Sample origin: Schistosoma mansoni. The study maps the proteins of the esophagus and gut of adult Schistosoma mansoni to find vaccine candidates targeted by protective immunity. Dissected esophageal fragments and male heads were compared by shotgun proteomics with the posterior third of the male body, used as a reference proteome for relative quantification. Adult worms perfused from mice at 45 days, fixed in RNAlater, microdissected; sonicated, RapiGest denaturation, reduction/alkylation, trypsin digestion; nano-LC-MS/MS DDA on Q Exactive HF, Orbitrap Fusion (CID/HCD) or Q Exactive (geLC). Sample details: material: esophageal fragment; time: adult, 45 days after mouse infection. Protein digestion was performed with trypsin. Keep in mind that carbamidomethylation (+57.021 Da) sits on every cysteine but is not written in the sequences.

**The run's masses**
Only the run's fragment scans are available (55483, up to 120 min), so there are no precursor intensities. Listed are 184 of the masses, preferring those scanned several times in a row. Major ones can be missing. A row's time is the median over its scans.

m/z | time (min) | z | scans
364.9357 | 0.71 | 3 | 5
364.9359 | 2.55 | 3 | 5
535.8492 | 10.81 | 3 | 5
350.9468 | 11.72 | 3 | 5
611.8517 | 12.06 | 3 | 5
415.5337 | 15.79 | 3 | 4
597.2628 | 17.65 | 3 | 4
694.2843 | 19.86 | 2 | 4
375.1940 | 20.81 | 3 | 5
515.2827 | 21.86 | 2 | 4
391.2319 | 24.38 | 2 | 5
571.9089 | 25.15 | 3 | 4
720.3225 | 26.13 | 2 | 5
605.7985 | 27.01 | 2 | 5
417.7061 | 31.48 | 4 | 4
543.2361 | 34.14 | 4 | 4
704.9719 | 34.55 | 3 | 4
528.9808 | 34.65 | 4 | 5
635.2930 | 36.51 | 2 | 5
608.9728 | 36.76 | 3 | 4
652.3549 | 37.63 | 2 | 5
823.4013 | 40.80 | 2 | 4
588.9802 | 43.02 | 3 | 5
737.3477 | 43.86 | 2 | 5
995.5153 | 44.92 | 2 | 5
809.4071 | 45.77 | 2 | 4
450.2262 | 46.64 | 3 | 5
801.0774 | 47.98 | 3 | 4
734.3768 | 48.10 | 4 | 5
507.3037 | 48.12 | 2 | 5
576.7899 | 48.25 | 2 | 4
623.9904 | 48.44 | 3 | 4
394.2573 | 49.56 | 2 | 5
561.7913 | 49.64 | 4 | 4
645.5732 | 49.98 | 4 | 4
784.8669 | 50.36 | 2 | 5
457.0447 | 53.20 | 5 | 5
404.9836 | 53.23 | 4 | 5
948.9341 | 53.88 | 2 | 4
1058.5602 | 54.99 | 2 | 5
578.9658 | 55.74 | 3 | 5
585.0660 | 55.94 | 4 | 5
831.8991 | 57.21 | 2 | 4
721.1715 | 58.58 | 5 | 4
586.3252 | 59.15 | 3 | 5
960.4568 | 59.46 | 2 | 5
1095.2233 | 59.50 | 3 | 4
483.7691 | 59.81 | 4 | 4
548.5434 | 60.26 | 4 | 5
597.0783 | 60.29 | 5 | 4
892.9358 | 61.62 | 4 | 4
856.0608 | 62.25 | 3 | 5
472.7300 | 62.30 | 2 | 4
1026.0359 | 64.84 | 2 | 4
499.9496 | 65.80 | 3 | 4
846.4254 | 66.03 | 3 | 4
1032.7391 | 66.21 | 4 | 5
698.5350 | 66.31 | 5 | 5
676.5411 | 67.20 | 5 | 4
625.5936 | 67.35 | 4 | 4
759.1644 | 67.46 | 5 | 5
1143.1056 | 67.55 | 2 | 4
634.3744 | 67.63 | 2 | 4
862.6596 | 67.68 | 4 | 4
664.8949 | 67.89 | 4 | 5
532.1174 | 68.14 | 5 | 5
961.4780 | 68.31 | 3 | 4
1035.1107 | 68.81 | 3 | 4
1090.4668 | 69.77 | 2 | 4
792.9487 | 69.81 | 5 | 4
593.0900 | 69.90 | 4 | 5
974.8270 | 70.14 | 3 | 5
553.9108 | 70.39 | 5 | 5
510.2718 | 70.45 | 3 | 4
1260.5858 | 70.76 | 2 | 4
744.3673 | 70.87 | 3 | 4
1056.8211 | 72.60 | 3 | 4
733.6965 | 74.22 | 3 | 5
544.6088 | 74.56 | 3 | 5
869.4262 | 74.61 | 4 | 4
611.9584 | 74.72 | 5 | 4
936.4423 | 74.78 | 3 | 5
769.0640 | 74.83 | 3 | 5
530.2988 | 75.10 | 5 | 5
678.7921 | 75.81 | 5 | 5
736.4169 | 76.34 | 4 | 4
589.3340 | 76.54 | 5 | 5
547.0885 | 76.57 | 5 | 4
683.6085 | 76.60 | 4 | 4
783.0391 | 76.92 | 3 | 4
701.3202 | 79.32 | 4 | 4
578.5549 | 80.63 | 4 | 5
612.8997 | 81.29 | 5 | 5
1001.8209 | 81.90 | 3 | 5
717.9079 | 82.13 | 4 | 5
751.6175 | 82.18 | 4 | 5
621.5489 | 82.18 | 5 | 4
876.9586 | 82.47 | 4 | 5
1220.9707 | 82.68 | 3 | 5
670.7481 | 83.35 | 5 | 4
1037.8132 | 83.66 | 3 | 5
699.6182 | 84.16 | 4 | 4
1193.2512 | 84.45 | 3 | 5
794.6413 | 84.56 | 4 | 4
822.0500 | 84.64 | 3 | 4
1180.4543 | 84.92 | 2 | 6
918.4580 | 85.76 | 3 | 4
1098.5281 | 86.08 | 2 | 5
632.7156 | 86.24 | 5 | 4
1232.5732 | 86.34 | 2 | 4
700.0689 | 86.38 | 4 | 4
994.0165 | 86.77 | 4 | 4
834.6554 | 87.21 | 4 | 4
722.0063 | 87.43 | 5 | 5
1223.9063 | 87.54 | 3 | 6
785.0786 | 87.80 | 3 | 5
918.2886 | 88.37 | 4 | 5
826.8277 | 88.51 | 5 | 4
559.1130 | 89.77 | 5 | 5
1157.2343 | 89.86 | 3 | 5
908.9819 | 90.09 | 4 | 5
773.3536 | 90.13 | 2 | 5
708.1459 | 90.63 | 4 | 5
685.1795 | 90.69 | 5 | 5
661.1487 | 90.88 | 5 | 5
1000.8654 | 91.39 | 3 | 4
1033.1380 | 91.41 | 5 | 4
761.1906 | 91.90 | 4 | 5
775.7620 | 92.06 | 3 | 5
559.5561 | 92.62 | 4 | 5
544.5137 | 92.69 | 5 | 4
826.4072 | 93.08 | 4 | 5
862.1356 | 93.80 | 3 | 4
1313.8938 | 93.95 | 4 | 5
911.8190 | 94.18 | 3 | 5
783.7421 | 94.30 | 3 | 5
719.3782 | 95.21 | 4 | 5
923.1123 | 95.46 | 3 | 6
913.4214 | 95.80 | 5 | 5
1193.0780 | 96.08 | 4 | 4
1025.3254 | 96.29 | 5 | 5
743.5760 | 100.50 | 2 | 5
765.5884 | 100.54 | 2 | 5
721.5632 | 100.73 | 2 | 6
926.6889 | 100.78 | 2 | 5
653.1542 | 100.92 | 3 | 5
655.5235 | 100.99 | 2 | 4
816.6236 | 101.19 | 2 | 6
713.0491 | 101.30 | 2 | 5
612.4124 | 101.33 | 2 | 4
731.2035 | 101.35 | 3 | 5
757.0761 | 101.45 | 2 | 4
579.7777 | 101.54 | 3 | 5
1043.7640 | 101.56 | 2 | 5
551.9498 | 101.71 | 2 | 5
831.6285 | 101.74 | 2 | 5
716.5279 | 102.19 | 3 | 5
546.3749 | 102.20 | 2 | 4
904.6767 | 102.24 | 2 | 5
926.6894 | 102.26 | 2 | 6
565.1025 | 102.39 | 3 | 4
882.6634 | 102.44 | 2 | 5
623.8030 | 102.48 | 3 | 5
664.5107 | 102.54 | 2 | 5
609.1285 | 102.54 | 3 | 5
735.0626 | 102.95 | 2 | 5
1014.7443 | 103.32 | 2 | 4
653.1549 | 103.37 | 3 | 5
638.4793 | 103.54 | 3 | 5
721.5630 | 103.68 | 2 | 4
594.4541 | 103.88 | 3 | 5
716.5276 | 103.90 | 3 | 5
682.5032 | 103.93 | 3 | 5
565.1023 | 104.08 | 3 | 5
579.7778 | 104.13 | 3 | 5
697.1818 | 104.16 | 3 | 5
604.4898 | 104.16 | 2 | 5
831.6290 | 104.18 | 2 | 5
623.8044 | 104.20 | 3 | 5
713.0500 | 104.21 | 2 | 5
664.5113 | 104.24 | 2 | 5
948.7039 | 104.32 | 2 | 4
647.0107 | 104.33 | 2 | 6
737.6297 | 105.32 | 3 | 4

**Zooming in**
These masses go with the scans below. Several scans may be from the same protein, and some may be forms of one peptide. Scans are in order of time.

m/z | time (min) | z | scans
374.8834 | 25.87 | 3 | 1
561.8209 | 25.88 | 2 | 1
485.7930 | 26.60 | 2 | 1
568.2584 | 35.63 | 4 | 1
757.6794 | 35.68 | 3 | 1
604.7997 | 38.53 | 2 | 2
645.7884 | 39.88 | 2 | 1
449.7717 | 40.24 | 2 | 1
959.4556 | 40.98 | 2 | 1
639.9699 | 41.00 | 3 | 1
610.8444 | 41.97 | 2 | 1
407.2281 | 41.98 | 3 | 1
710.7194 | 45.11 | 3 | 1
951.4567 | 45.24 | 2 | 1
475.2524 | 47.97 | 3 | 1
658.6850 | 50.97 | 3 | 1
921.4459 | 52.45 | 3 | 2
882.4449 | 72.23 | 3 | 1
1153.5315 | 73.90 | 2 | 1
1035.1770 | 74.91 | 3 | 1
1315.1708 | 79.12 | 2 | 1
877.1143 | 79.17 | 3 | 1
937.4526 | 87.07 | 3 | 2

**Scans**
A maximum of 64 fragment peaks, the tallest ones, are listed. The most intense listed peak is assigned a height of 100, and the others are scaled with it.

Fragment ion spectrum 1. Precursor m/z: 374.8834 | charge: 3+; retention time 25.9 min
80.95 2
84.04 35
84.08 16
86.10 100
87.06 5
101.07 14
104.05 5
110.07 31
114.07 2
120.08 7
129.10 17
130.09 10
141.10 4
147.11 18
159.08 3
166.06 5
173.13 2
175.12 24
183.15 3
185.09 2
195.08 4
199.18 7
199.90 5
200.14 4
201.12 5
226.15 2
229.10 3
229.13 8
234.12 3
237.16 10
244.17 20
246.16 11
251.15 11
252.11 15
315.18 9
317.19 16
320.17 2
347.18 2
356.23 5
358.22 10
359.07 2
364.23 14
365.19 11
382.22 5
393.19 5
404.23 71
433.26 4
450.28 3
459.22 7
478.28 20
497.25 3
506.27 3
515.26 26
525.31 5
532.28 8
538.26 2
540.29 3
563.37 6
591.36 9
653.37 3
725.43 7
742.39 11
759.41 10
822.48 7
Best match: LIHNLQSAAR - 98%
Peak annotations:
* 84.04 = imm. Q-NH3
* 86.10 = imm. L/I
* 87.06 = imm. N
* 101.07 = imm. Q
* 110.07 = imm. H
* 159.08 = int(SA)
* 175.12 = y1
* 199.18 = a2
* 229.13 = y2-NH3
* 246.16 = y2
* 251.15 = int(IH)
* 252.11 = int(HN)
* 317.19 = y3
* 364.23 = b3
* 365.19 = int(IHN)
* 404.23 = y4
* 450.28 = a4
* 478.28 = b4
* 515.26 = y5-NH3
* 532.28 = y5
* 563.37 = a5
* 591.36 = b5
* 742.39 = y7-NH3
* 759.41 = y7

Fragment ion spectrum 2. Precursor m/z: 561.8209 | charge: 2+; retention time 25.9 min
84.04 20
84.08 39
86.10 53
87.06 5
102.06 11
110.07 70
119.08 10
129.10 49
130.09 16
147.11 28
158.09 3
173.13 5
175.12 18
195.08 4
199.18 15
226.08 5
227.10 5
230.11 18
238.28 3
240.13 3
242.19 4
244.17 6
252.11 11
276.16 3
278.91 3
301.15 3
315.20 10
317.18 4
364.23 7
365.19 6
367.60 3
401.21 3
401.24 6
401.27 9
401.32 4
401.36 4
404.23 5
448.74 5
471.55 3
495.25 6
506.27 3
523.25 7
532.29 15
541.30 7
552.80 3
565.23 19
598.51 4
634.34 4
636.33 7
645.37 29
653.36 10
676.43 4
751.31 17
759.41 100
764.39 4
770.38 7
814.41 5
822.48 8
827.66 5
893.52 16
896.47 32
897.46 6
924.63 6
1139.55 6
Same neutral mass as scan 1, in a different charge state and at about the same time. The peaks in common include scan 1's b3, y1, y4, y5 and y7.
Best match: LIHNLQSAAR - 99%
Peak annotations:
* 84.04 = imm. Q-NH3
* 86.10 = imm. L/I
* 87.06 = imm. N
* 110.07 = imm. H
* 158.09 = y1-NH3
* 175.12 = y1
* 199.18 = a2
* 230.11 = int(SAA)
* 252.11 = int(HN)
* 364.23 = b3
* 365.19 = int(IHN)
* 404.23 = y4
* 448.74 = y8 2+
* 532.29 = y5
* 645.37 = y6
* 759.41 = y7
* 896.47 = y8

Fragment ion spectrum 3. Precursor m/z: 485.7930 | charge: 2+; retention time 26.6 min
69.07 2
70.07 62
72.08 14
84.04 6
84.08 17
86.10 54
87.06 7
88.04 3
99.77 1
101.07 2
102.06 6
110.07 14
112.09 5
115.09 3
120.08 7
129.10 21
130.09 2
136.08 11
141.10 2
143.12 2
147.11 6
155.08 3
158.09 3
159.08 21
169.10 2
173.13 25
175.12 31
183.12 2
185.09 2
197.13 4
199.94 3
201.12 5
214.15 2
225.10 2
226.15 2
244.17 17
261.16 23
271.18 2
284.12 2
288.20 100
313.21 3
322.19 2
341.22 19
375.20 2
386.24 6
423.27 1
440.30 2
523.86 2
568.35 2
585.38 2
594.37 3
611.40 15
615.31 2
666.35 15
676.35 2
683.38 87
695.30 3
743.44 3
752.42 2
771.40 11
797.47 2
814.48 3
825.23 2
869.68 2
Best match: RAVIQDIR - 99%
Peak annotations:
* 72.08 = imm. V
* 84.04 = imm. Q-NH3
* 86.10 = imm. L/I
* 88.04 = imm. D
* 101.07 = imm. Q
* 112.09 = imm. R-NH3
* 158.09 = y1-NH3
* 175.12 = y1
* 271.18 = y2-NH3
* 288.20 = y2
* 341.22 = int(VIQ)
* 423.27 = b4-NH3
* 440.30 = b4
* 568.35 = b5
* 666.35 = b6-NH3
* 683.38 = b6
* 743.44 = y6
* 814.48 = y7

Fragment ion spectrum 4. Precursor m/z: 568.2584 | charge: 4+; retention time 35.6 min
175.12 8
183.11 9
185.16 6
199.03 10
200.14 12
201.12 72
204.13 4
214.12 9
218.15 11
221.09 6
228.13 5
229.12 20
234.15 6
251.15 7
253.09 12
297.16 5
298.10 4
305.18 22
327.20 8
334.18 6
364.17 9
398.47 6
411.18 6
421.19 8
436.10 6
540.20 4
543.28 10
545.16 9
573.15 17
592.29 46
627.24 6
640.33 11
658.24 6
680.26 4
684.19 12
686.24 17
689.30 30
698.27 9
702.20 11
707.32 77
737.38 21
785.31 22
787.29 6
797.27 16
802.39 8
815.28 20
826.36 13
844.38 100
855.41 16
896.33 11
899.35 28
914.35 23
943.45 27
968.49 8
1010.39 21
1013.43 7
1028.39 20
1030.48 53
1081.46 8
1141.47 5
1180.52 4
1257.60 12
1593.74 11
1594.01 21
Best match: VEDCCHLVNISVHDGTESAK - 99%
Peak annotations:
* 200.14 = y2-H2O
* 201.12 = a2
* 214.12 = int(VN)
* 218.15 = y2
* 228.13 = int(NI)
* 229.12 = b2
* 251.15 = int(HL)
* 253.09 = int(HD)
* 298.10 = int(CH)
* 305.18 = y3
* 327.20 = int(LVN)
* 411.18 = int(CHL)
* 436.10 = int(DCC)
* 573.15 = int(DCCH)
* 592.29 = y6
* 689.30 = y7-H2O
* 707.32 = y7
* 826.36 = y8-H2O
* 844.38 = y8
* 896.33 = b7-H2O
* 914.35 = b7
* 943.45 = y9
* 1030.48 = y10
* 1257.60 = y12

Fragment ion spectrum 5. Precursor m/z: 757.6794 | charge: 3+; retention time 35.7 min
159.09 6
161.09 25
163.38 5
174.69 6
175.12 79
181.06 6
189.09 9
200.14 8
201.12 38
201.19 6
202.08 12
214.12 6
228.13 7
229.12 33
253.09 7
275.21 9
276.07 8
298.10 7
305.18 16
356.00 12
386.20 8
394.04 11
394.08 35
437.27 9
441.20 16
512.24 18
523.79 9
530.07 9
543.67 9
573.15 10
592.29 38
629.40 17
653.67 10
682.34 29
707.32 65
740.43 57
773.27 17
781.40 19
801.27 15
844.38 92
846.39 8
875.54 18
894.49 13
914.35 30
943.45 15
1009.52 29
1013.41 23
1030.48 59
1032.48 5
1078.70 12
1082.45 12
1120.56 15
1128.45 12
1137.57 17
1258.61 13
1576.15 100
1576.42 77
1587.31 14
Best match: VEDCCHLVNISVHDGTESAK with an M+1 precursor - 80%; or VEDCCHLVN[Deamidated]ISVHDGTESAK - 15%
The extra dalton could be deamidation or an isotope peak.
Peak annotations (top candidate):
* 200.14 = y2-H2O
* 201.12 = a2
* 229.12 = b2
* 305.18 = y3
* 573.15 = int(DCCH)
* 592.29 = y6
* 707.32 = y7
* 773.27 = a6
* 801.27 = b6
* 844.38 = y8
* 914.35 = b7
* 943.45 = y9
* 1013.41 = b8
* 1030.48 = y10

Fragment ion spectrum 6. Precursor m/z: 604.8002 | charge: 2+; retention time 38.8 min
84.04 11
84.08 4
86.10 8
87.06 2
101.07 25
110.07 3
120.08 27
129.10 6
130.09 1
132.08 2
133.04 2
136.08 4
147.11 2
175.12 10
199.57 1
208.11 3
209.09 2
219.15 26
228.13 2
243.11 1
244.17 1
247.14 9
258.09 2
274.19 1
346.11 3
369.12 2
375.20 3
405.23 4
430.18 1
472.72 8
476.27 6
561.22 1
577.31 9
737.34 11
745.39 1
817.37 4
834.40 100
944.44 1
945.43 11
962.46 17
Best match: FVQPCTAMVR - 99%
Peak annotations:
* 84.04 = imm. Q-NH3
* 101.07 = imm. Q
* 120.08 = imm. F
* 133.04 = imm. C(cam)
* 175.12 = y1
* 219.15 = a2
* 228.13 = int(VQ)
* 247.14 = b2
* 258.09 = int(PC)
* 274.19 = y2
* 375.20 = b3
* 405.23 = y3
* 430.18 = int(PCTA)
* 472.72 = y8-H2O 2+
* 476.27 = y4
* 561.22 = int(PCTAM)
* 577.31 = y5
* 737.34 = y6
* 817.37 = y7-NH3
* 834.40 = y7
* 944.44 = y8-H2O
* 945.43 = y8-NH3
* 962.46 = y8

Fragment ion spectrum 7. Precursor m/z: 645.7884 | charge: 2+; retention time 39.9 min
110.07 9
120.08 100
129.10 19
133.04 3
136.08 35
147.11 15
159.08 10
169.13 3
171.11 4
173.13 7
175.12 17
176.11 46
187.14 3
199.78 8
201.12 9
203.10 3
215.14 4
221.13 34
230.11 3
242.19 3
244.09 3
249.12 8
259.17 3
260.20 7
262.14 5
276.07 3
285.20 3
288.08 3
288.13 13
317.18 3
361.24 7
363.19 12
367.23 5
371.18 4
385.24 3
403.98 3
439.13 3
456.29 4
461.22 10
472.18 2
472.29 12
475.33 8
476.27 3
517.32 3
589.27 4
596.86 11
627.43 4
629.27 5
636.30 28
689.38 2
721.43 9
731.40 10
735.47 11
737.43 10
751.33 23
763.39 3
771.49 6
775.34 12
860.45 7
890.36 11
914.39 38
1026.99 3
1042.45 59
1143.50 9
Best match: FTGAYDCLTDK - 99%
Peak annotations:
* 120.08 = imm. F
* 129.10 = y1-H2O
* 133.04 = imm. C(cam)
* 136.08 = imm. Y
* 147.11 = y1
* 159.08 = int(TG)
* 187.14 = int(LT-CO)
* 215.14 = int(LT)
* 221.13 = a2
* 230.11 = int(TGA)
* 249.12 = b2
* 262.14 = y2
* 276.07 = int(DC)
* 288.13 = b3-H2O
* 363.19 = y3
* 439.13 = int(YDC)
* 476.27 = y4
* 636.30 = y5
* 751.33 = y6
* 914.39 = y7
* 1042.45 = y9
* 1143.50 = y10

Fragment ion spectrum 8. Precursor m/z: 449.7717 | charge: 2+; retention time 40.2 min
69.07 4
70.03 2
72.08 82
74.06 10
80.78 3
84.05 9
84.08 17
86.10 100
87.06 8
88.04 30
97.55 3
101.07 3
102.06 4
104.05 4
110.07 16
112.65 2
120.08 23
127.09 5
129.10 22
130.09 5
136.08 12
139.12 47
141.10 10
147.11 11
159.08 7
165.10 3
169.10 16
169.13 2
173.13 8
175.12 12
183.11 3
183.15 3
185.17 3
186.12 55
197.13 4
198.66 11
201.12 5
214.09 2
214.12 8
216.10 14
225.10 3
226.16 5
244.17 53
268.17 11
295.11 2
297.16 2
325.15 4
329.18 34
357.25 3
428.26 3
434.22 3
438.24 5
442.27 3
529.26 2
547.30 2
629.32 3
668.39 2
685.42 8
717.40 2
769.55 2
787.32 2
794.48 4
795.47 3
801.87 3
Best match: NVTNLIPK - 85%
Peak annotations:
* 72.08 = imm. V
* 74.06 = imm. T
* 84.08 = imm. K-NH3
* 86.10 = imm. L/I
* 87.06 = a1
* 129.10 = y1-H2O
* 130.09 = y1-NH3
* 147.11 = y1
* 173.13 = int(VT-CO)
* 183.11 = int(VT-H2O)
* 186.12 = a2
* 201.12 = int(VT)
* 214.12 = b2
* 216.10 = int(TN)
* 226.16 = y2-H2O
* 244.17 = y2
* 297.16 = b3-H2O
* 329.18 = int(TNL)
* 357.25 = y3
* 442.27 = int(TNLI)
* 668.39 = y6-NH3
* 685.42 = y6

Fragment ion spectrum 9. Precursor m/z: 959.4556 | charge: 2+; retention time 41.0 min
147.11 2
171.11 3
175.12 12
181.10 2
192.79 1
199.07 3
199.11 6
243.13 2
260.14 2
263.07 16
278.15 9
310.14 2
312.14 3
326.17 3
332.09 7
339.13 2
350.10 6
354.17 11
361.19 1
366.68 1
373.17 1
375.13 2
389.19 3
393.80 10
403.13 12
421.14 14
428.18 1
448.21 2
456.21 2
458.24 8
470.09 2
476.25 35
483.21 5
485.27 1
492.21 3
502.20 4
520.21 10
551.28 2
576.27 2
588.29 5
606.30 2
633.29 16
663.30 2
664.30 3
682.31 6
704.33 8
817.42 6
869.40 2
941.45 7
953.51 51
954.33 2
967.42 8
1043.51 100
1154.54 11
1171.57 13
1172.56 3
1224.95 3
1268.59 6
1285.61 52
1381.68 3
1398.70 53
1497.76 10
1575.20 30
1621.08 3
Best match: M[Oxidation]DSAVLNQPELAGQSADR - 99%
Peak annotations:
* 171.11 = int(AV)
* 175.12 = y1
* 199.07 = b2-CH4SO
* 243.13 = int(EL)
* 263.07 = b2
* 332.09 = b3-H2O
* 350.10 = b3
* 373.17 = int(DSAV)
* 403.13 = b4-H2O
* 421.14 = b4
* 448.21 = y4
* 456.21 = b5-CH4SO
* 492.21 = a5
* 502.20 = b5-H2O
* 520.21 = b5
* 576.27 = y5
* 633.29 = b6
* 704.33 = y7
* 817.42 = y8
* 1043.51 = y10
* 1154.54 = y11-NH3
* 1171.57 = y11
* 1268.59 = b12-NH3
* 1285.61 = b12
* 1381.68 = y13-NH3
* 1398.70 = y13
* 1497.76 = y14

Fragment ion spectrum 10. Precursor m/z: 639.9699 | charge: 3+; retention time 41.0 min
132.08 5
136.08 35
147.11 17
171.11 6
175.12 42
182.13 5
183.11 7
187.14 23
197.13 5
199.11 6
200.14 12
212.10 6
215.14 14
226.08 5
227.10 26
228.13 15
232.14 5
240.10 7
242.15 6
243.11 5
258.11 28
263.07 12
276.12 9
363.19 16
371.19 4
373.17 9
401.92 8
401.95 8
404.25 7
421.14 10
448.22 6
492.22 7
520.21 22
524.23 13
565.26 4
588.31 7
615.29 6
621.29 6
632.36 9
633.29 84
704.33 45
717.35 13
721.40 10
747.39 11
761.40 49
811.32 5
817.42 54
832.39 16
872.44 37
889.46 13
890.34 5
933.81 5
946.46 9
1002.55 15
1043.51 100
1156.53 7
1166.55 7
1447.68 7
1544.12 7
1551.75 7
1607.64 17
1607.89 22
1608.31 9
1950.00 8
The same neutral mass as scan 9, in a different charge state and at about the same time. Recurring here: that scan's b4, b5, b6, y1, y4, y7, y8 and y10.
Best match: M[Oxidation]DSAVLNQPELAGQSADR - 99%
Peak annotations:
* 175.12 = y1
* 242.15 = int(LAG)
* 263.07 = b2
* 371.19 = int(ELAG)
* 373.17 = int(DSAV)
* 421.14 = b4
* 448.22 = y4
* 492.22 = a5
* 520.21 = b5
* 615.29 = b6-H2O
* 633.29 = b6
* 704.33 = y7
* 817.42 = y8
* 946.46 = y9
* 1043.51 = y10

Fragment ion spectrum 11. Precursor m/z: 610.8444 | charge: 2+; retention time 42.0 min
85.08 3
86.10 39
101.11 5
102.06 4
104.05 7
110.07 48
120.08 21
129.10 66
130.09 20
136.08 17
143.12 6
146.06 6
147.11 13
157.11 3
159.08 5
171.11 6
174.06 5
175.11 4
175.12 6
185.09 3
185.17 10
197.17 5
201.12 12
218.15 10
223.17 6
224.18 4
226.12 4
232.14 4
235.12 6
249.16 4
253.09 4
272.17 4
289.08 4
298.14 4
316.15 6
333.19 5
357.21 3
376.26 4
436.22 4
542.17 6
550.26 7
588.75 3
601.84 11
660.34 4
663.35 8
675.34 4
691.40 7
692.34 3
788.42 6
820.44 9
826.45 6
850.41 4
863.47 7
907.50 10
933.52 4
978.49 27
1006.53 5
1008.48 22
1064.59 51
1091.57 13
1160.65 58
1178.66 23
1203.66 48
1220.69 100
Best match: KLDSIINSMAK with an M+1 precursor - 99%
Peak annotations:
* 86.10 = imm. L/I
* 101.11 = a1
* 104.05 = imm. M
* 129.10 = y1-H2O
* 130.09 = y1-NH3
* 147.11 = y1
* 201.12 = y2-NH3
* 218.15 = y2
* 224.18 = b2-H2O
* 298.14 = int(LDS-H2O)
* 316.15 = int(LDS)
* 357.21 = b3
* 436.22 = y4
* 550.26 = y5
* 663.35 = y6
* 863.47 = y8
* 978.49 = y9
* 1091.57 = y10

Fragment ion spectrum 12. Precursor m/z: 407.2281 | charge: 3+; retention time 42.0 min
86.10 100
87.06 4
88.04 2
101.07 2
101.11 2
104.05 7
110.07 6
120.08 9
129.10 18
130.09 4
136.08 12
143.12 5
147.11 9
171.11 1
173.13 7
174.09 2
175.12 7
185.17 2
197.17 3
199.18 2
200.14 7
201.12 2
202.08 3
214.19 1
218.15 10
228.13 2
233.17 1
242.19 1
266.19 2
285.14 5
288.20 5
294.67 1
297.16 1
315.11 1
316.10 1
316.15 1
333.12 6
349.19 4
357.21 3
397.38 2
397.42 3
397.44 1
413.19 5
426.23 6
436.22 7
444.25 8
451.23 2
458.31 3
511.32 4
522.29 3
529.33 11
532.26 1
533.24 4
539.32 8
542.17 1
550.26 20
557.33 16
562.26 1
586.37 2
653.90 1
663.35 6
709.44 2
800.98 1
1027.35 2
Best match: KLDSIINSMAK - 99%
Peak annotations:
* 86.10 = imm. L/I
* 87.06 = imm. N
* 88.04 = imm. D
* 101.11 = a1
* 104.05 = imm. M
* 129.10 = y1-H2O
* 130.09 = y1-NH3
* 147.11 = y1
* 174.09 = int(NS-CO)
* 200.14 = y2-H2O
* 201.12 = y2-NH3
* 202.08 = int(NS)
* 214.19 = a2
* 218.15 = y2
* 228.13 = int(IN)
* 242.19 = b2
* 315.11 = int(NSM-H2O)
* 316.15 = int(LDS)
* 333.12 = int(NSM)
* 349.19 = y3
* 357.21 = b3
* 426.23 = b4-H2O
* 436.22 = y4
* 444.25 = b4
* 529.33 = a5
* 532.26 = y5-H2O
* 533.24 = y5-NH3
* 539.32 = b5-H2O
* 550.26 = y5
* 557.33 = b5
* 663.35 = y6

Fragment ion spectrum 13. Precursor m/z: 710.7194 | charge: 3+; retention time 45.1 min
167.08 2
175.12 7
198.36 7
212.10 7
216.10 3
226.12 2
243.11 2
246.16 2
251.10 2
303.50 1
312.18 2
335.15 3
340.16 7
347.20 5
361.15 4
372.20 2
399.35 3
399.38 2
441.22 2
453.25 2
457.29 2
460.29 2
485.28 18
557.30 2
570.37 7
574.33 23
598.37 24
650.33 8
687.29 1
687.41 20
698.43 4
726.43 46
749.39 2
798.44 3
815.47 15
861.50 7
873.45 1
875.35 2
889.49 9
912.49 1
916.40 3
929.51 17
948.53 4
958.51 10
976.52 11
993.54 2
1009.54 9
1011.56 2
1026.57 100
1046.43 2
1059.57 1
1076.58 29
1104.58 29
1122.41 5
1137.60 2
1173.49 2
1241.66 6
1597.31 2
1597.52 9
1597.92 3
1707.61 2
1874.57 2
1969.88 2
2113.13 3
Best match: RSQLIQYSQPNQINLTAR - 99%
Peak annotations:
* 175.12 = y1
* 212.10 = int(PN)
* 216.10 = int(SQ)
* 226.12 = int(QP)
* 243.11 = int(NQ)
* 246.16 = y2
* 251.10 = int(YS)
* 340.16 = int(QPN)
* 347.20 = y3
* 372.20 = b3
* 453.25 = int(PNQI)
* 457.29 = a4
* 460.29 = y4
* 485.28 = b4
* 557.30 = y5-NH3
* 570.37 = a5
* 574.33 = y5
* 598.37 = b5
* 687.41 = y6
* 698.43 = a6
* 726.43 = b6
* 798.44 = y7-NH3
* 815.47 = y7
* 861.50 = a7
* 889.49 = b7
* 912.49 = y8-NH3
* 929.51 = y8
* 948.53 = a8
* 958.51 = b8-H2O
* 976.52 = b8
* 1009.54 = y9-NH3
* 1026.57 = y9
* 1076.58 = a9
* 1104.58 = b9
* 1137.60 = y10-NH3
* 1241.66 = y11

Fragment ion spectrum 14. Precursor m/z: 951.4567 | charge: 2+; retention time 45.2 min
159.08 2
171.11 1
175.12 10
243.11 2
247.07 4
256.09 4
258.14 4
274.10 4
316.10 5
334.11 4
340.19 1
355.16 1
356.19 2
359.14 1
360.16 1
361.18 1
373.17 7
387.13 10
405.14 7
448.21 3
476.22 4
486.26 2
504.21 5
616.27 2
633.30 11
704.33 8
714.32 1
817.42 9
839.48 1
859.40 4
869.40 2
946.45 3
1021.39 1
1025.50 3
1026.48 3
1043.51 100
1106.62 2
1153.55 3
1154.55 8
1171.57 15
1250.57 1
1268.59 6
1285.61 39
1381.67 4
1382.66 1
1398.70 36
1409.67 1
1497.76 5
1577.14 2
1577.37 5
Compared with scan 10, the neutral mass is about 15.99 Da lighter. The peaks in common include scan 10's y1, y4, y7, y8, y9 and y10. Shifted by that mass: scan 10's b2 to 247.07, b4 to 405.14, b5 to 504.21.
Best match: MDSAVLNQPELAGQSADR - 99%
Peak annotations:
* 159.08 = int(SA)
* 171.11 = int(AV)
* 175.12 = y1
* 243.11 = int(NQ)
* 247.07 = b2
* 256.09 = int(DSA-H2O)
* 258.14 = int(SAV)
* 274.10 = int(DSA)
* 316.10 = b3-H2O
* 334.11 = b3
* 340.19 = int(PEL)
* 355.16 = int(QPE)
* 356.19 = int(LNQ)
* 361.18 = y3
* 373.17 = int(DSAV)
* 387.13 = b4-H2O
* 405.14 = b4
* 448.21 = y4
* 476.22 = a5
* 504.21 = b5
* 616.27 = y6-NH3
* 633.30 = y6
* 704.33 = y7
* 714.32 = b7-NH3
* 817.42 = y8
* 859.40 = b8
* 946.45 = y9
* 1025.50 = y10-H2O
* 1026.48 = y10-NH3
* 1043.51 = y10
* 1153.55 = y11-H2O
* 1154.55 = y11-NH3
* 1171.57 = y11
* 1268.59 = y12-NH3
* 1285.61 = y12
* 1381.67 = y13-NH3
* 1398.70 = y13
* 1497.76 = y14

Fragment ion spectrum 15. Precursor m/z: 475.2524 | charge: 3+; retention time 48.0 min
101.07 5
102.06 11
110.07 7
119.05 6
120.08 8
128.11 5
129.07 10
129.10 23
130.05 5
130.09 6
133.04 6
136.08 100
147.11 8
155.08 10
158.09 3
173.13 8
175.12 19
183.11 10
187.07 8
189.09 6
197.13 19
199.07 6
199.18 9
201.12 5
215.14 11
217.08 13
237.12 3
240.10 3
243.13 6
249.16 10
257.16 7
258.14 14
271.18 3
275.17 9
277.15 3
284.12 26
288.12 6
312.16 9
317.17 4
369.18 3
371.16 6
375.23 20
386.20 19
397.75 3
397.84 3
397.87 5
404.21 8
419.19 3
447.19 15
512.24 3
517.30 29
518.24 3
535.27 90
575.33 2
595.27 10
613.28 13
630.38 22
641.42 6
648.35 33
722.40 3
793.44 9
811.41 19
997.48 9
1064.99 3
Best match: EISEATYLIEQK - 90%
Peak annotations:
* 101.07 = imm. Q
* 102.06 = a1
* 129.10 = y1-H2O
* 130.09 = y1-NH3
* 136.08 = imm. Y
* 147.11 = y1
* 215.14 = a2
* 243.13 = b2
* 257.16 = y2-H2O
* 258.14 = y2-NH3
* 275.17 = y2
* 288.12 = int(SEA)
* 312.16 = b3-H2O
* 386.20 = y3-H2O
* 404.21 = y3
* 512.24 = b5-H2O
* 517.30 = y4
* 613.28 = b6-H2O
* 630.38 = y5
* 793.44 = y6

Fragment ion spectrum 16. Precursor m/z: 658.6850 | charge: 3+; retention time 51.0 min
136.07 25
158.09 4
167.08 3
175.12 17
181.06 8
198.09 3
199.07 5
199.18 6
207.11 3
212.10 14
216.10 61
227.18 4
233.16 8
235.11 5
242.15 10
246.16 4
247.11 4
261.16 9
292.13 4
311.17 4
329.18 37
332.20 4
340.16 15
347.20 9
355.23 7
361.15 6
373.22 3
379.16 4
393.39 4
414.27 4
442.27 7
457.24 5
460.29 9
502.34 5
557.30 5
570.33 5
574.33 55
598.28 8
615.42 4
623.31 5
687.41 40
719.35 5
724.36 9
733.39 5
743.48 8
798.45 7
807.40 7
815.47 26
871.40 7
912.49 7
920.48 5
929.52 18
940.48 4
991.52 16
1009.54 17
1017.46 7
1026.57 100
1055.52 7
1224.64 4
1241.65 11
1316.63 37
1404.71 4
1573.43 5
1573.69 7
Compared with scan 13, the neutral mass is about 156.10 Da lighter. Recurring here: scan 13's y3, y4, y5, y6, y7, y8, y9 and y11. Shifted by that mass: that scan's b3 to 216.10 (b2 here), b4 to 329.18 (b3 here), b5 to 442.27 (b4 here), b6 to 570.33 (b5 here), b7 to 733.39 (b6 here).
Best match: SQLIQYSQPNQINLTAR - 99%
Peak annotations:
* 136.07 = imm. Y
* 158.09 = y1-NH3
* 175.12 = y1
* 198.09 = b2-H2O
* 199.07 = b2-NH3
* 199.18 = int(LI-CO)
* 212.10 = int(PN)
* 216.10 = b2
* 227.18 = int(LI)
* 242.15 = int(QL)
* 246.16 = y2
* 292.13 = int(QY)
* 311.17 = b3-H2O
* 329.18 = b3
* 340.16 = int(QPN)
* 347.20 = y3
* 355.23 = int(QLI)
* 361.15 = int(QYS-H2O)
* 379.16 = int(QYS)
* 414.27 = a4
* 442.27 = b4
* 460.29 = y4
* 557.30 = y5-NH3
* 570.33 = b5
* 574.33 = y5
* 687.41 = y6
* 733.39 = b6
* 798.45 = y7-NH3
* 815.47 = y7
* 912.49 = y8-NH3
* 929.52 = y8
* 1009.54 = y9-NH3
* 1026.57 = y9
* 1224.64 = y11-NH3
* 1241.65 = y11

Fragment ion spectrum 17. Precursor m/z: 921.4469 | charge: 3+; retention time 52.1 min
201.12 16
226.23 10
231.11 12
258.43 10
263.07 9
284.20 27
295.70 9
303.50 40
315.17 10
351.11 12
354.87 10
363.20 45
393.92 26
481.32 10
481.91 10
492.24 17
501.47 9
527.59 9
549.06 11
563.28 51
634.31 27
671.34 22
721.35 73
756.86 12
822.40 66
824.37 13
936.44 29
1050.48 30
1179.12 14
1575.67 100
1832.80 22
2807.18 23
Best match: GIIADQNSLIIN[Deamidated]GSNSNNNTSAAESTR - 50%; or GIIADQN[Deamidated]SLIINGSNSNNNTSAAESTR - 10%; or GIIADQNSLIINGSN[Deamidated]SNNNTSAAESTR - 10%; or GIIADQNSLIINGSNSN[Deamidated]NNTSAAESTR - 5%
Peak annotations (top candidate):
* 201.12 = int(SL)
* 284.20 = b3
* 315.17 = int(NSL)
* 363.20 = y3
* 492.24 = y4
* 563.28 = y5
* 634.31 = y6
* 721.35 = y7
* 822.40 = y8
* 936.44 = y9
* 1050.48 = y10

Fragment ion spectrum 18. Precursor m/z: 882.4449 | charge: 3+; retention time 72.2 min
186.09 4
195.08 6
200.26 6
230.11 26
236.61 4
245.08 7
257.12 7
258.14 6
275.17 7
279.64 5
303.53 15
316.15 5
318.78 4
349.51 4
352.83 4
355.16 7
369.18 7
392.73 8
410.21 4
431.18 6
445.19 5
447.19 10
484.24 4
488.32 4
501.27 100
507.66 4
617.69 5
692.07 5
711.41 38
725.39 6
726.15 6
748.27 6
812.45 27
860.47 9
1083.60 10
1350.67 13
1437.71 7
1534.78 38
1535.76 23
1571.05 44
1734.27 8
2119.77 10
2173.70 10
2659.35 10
Best match: LSDEVAEIETSLM[Oxidation]QGTLTPIPEQK - 90%
Peak annotations:
* 258.14 = y2-NH3
* 275.17 = y2
* 316.15 = b3
* 355.16 = int(PEQ)
* 431.18 = int(SDEV)
* 445.19 = b4
* 484.24 = y4-NH3
* 501.27 = y4
* 711.41 = y6
* 812.45 = y7
* 1083.60 = y10

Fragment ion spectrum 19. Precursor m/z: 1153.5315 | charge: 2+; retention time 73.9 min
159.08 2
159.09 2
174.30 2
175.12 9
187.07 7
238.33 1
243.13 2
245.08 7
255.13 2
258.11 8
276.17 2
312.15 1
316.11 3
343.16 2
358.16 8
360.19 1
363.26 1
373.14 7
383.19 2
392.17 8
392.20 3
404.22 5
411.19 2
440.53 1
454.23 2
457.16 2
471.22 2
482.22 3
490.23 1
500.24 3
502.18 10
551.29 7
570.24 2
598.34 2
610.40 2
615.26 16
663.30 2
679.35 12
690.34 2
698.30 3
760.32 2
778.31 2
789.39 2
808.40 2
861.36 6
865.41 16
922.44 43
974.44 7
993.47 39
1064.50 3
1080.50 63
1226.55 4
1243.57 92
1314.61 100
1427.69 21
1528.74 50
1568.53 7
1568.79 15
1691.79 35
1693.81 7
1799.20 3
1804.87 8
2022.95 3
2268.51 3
Best match: DAADELYTLAYSAGGEQFQTR - 99%
Peak annotations:
* 159.08 = a2
* 175.12 = y1
* 187.07 = b2
* 243.13 = int(EL)
* 245.08 = int(DE)
* 258.11 = b3
* 276.17 = y2
* 316.11 = int(ADE)
* 358.16 = int(DEL)
* 373.14 = b4
* 404.22 = y3
* 502.18 = b5
* 551.29 = y4
* 615.26 = b6
* 679.35 = y5
* 760.32 = b7-H2O
* 808.40 = y6
* 861.36 = b8-H2O
* 865.41 = y7
* 922.44 = y8
* 974.44 = b9-H2O
* 993.47 = y9
* 1080.50 = y10
* 1226.55 = b11
* 1243.57 = y11
* 1314.61 = y12
* 1427.69 = y13
* 1528.74 = y14
* 1691.79 = y15
* 1804.87 = y16

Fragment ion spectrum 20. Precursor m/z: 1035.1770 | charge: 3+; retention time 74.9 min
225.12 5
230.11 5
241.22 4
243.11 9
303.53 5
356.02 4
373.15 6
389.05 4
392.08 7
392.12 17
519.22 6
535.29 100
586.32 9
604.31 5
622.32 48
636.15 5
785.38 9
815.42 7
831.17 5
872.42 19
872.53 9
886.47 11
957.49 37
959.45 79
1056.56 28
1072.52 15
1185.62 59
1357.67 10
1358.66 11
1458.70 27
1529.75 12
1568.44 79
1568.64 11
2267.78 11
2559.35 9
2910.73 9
Best match: KQTDLTQAAVEFNQATGDLLSSYSPGSFK - 99%
Peak annotations:
* 230.11 = int(QT)
* 243.11 = int(NQ)
* 519.22 = int(EFNQ)
* 535.29 = y5
* 586.32 = b5
* 604.31 = y6-H2O
* 622.32 = y6
* 785.38 = y7
* 815.42 = b7
* 872.42 = y8
* 886.47 = b8
* 957.49 = b9
* 959.45 = y9
* 1056.56 = b10
* 1072.52 = y10
* 1185.62 = b11
* 1357.67 = y13
* 1358.66 = y13 13C
* 1458.70 = y14
* 1529.75 = y15

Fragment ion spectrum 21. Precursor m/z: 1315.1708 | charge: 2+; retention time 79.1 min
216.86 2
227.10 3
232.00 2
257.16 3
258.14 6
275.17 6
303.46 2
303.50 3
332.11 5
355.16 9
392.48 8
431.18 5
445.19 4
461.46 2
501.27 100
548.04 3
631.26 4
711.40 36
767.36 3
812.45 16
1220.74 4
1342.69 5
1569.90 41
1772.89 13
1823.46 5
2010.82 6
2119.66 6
Relative to scan 18, the neutral mass is about 15.99 Da lighter. Recurring here: that scan's b4, y2, y4, y6 and y7.
Best match: LSDEVAEIETSLMQGTLTPIPEQK - 90%
Peak annotations:
* 227.10 = int(PE)
* 257.16 = y2-H2O
* 258.14 = y2-NH3
* 275.17 = y2
* 332.11 = int(SDE)
* 355.16 = int(PEQ)
* 431.18 = int(SDEV)
* 445.19 = b4
* 501.27 = y4
* 711.40 = y6
* 812.45 = y7
* 1342.69 = y12
* 1772.89 = y16

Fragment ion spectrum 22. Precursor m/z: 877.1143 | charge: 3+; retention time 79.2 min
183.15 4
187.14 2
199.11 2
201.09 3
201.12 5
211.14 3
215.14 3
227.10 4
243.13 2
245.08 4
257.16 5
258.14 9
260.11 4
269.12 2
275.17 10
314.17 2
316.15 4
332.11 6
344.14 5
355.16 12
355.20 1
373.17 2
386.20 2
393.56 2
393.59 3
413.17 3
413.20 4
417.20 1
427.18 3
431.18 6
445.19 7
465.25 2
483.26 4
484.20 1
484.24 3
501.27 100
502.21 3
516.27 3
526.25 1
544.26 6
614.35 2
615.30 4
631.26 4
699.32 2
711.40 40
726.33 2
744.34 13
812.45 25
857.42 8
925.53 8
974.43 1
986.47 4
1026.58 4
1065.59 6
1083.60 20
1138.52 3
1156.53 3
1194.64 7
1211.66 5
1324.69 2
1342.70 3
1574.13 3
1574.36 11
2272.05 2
Same neutral mass as scan 21, in a different charge state and at about the same time. Recurring here: scan 21's b4, y2, y4, y6, y7 and y12.
Best match: LSDEVAEIETSLMQGTLTPIPEQK - 99%
Peak annotations:
* 183.15 = int(PI-CO)
* 187.14 = int(TL-CO)
* 199.11 = int(TP)
* 201.09 = int(AE)
* 201.12 = b2
* 211.14 = int(PI)
* 215.14 = int(TL)
* 227.10 = int(PE)
* 243.13 = int(EI)
* 245.08 = int(DE)
* 257.16 = y2-H2O
* 258.14 = y2-NH3
* 260.11 = int(MQ)
* 275.17 = y2
* 314.17 = int(AEI)
* 316.15 = b3
* 332.11 = int(SDE)
* 344.14 = int(DEV)
* 355.16 = int(PEQ)
* 386.20 = y3-H2O
* 417.20 = a4
* 427.18 = b4-H2O
* 431.18 = int(SDEV)
* 445.19 = b4
* 483.26 = y4-H2O
* 484.24 = y4-NH3
* 501.27 = y4
* 516.27 = a5
* 526.25 = b5-H2O
* 544.26 = b5
* 614.35 = y5
* 615.30 = b6
* 711.40 = y6
* 726.33 = b7-H2O
* 744.34 = b7
* 812.45 = y7
* 857.42 = b8
* 925.53 = y8
* 986.47 = b9
* 1026.58 = y9
* 1065.59 = y10-H2O
* 1083.60 = y10
* 1156.53 = b11-H2O
* 1194.64 = y11-NH3
* 1211.66 = y11
* 1324.69 = y12-H2O
* 1342.70 = y12

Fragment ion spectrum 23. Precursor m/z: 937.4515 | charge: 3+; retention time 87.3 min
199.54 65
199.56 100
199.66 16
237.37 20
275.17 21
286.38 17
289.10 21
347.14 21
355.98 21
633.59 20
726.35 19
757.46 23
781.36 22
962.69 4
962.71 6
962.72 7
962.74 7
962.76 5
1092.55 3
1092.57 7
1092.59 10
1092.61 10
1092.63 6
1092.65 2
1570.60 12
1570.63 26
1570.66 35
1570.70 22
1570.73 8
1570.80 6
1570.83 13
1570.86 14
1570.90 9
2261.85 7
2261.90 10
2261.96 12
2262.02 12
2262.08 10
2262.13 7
Best match: QCANSVCQLVEETAQTAYLIGLADR - 60%
Peak annotations:
* 289.10 = b2
* 757.46 = y7
* 1092.61 = y10
* 2262.08 = b20-H2O

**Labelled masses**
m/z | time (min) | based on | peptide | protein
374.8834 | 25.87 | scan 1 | LIHNLQSAAR | Putative talin (G4V654)
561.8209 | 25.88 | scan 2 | LIHNLQSAAR | Putative talin (G4V654)
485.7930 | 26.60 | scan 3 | RAVIQDIR | Putative talin (G4V654)
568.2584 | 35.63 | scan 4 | VEDCCHLVNISVHDGTESAK | Putative talin (G4V654)
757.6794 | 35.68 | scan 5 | VEDCCHLVNISVHDGTESAK with an M+1 precursor (uncertain) | Putative talin (G4V654)
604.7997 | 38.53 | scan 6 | FVQPCTAMVR | Putative talin (G4V654)
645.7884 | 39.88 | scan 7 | FTGAYDCLTDK | Putative talin (G4V654)
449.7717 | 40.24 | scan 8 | NVTNLIPK | Putative talin (G4V654)
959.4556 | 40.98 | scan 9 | M[Oxidation]DSAVLNQPELAGQSADR | Putative talin (G4V654)
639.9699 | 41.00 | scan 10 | M[Oxidation]DSAVLNQPELAGQSADR | Putative talin (G4V654)
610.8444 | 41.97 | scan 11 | KLDSIINSMAK with an M+1 precursor | Putative talin (G4V654)
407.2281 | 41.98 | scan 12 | KLDSIINSMAK | Putative talin (G4V654)
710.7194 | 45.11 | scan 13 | RSQLIQYSQPNQINLTAR | Putative talin (G4V654)
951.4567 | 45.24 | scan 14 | MDSAVLNQPELAGQSADR | Putative talin (G4V654)
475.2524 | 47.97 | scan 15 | EISEATYLIEQK | Putative talin (G4V654)
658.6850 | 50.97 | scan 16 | SQLIQYSQPNQINLTAR | Putative talin (G4V654)
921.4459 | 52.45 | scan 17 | GIIADQNSLIIN[Deamidated]GSNSNNNTSAAESTR (uncertain) | Putative talin (G4V654), if the peptide is right
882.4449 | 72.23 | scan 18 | LSDEVAEIETSLM[Oxidation]QGTLTPIPEQK | Putative talin (G4V654)
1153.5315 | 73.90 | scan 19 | DAADELYTLAYSAGGEQFQTR | Putative talin (G4V654)
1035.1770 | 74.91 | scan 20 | KQTDLTQAAVEFNQATGDLLSSYSPGSFK | Putative talin (G4V654)
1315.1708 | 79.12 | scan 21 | LSDEVAEIETSLMQGTLTPIPEQK | Putative talin (G4V654)
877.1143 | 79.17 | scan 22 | LSDEVAEIETSLMQGTLTPIPEQK | Putative talin (G4V654)
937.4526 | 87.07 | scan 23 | QCANSVCQLVEETAQTAYLIGLADR (uncertain) | Putative talin (G4V654), if the peptide is right

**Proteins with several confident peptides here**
- Scans 1, 2, 3, 4, 5, 6, 7, 8, 9, 10, 11, 12, 13, 14, 15, 16, 18, 19, 20, 21 and 22: 14 peptides of Putative talin (G4V654). These scans cover residues 1045-1075, 1108-1115, 1143-1152, 1210-1282, 1323-1330, 1388-1417, 1427-1455 and 1461-1471 of its 2917 residues. Scans 17 and 23 may belong here too.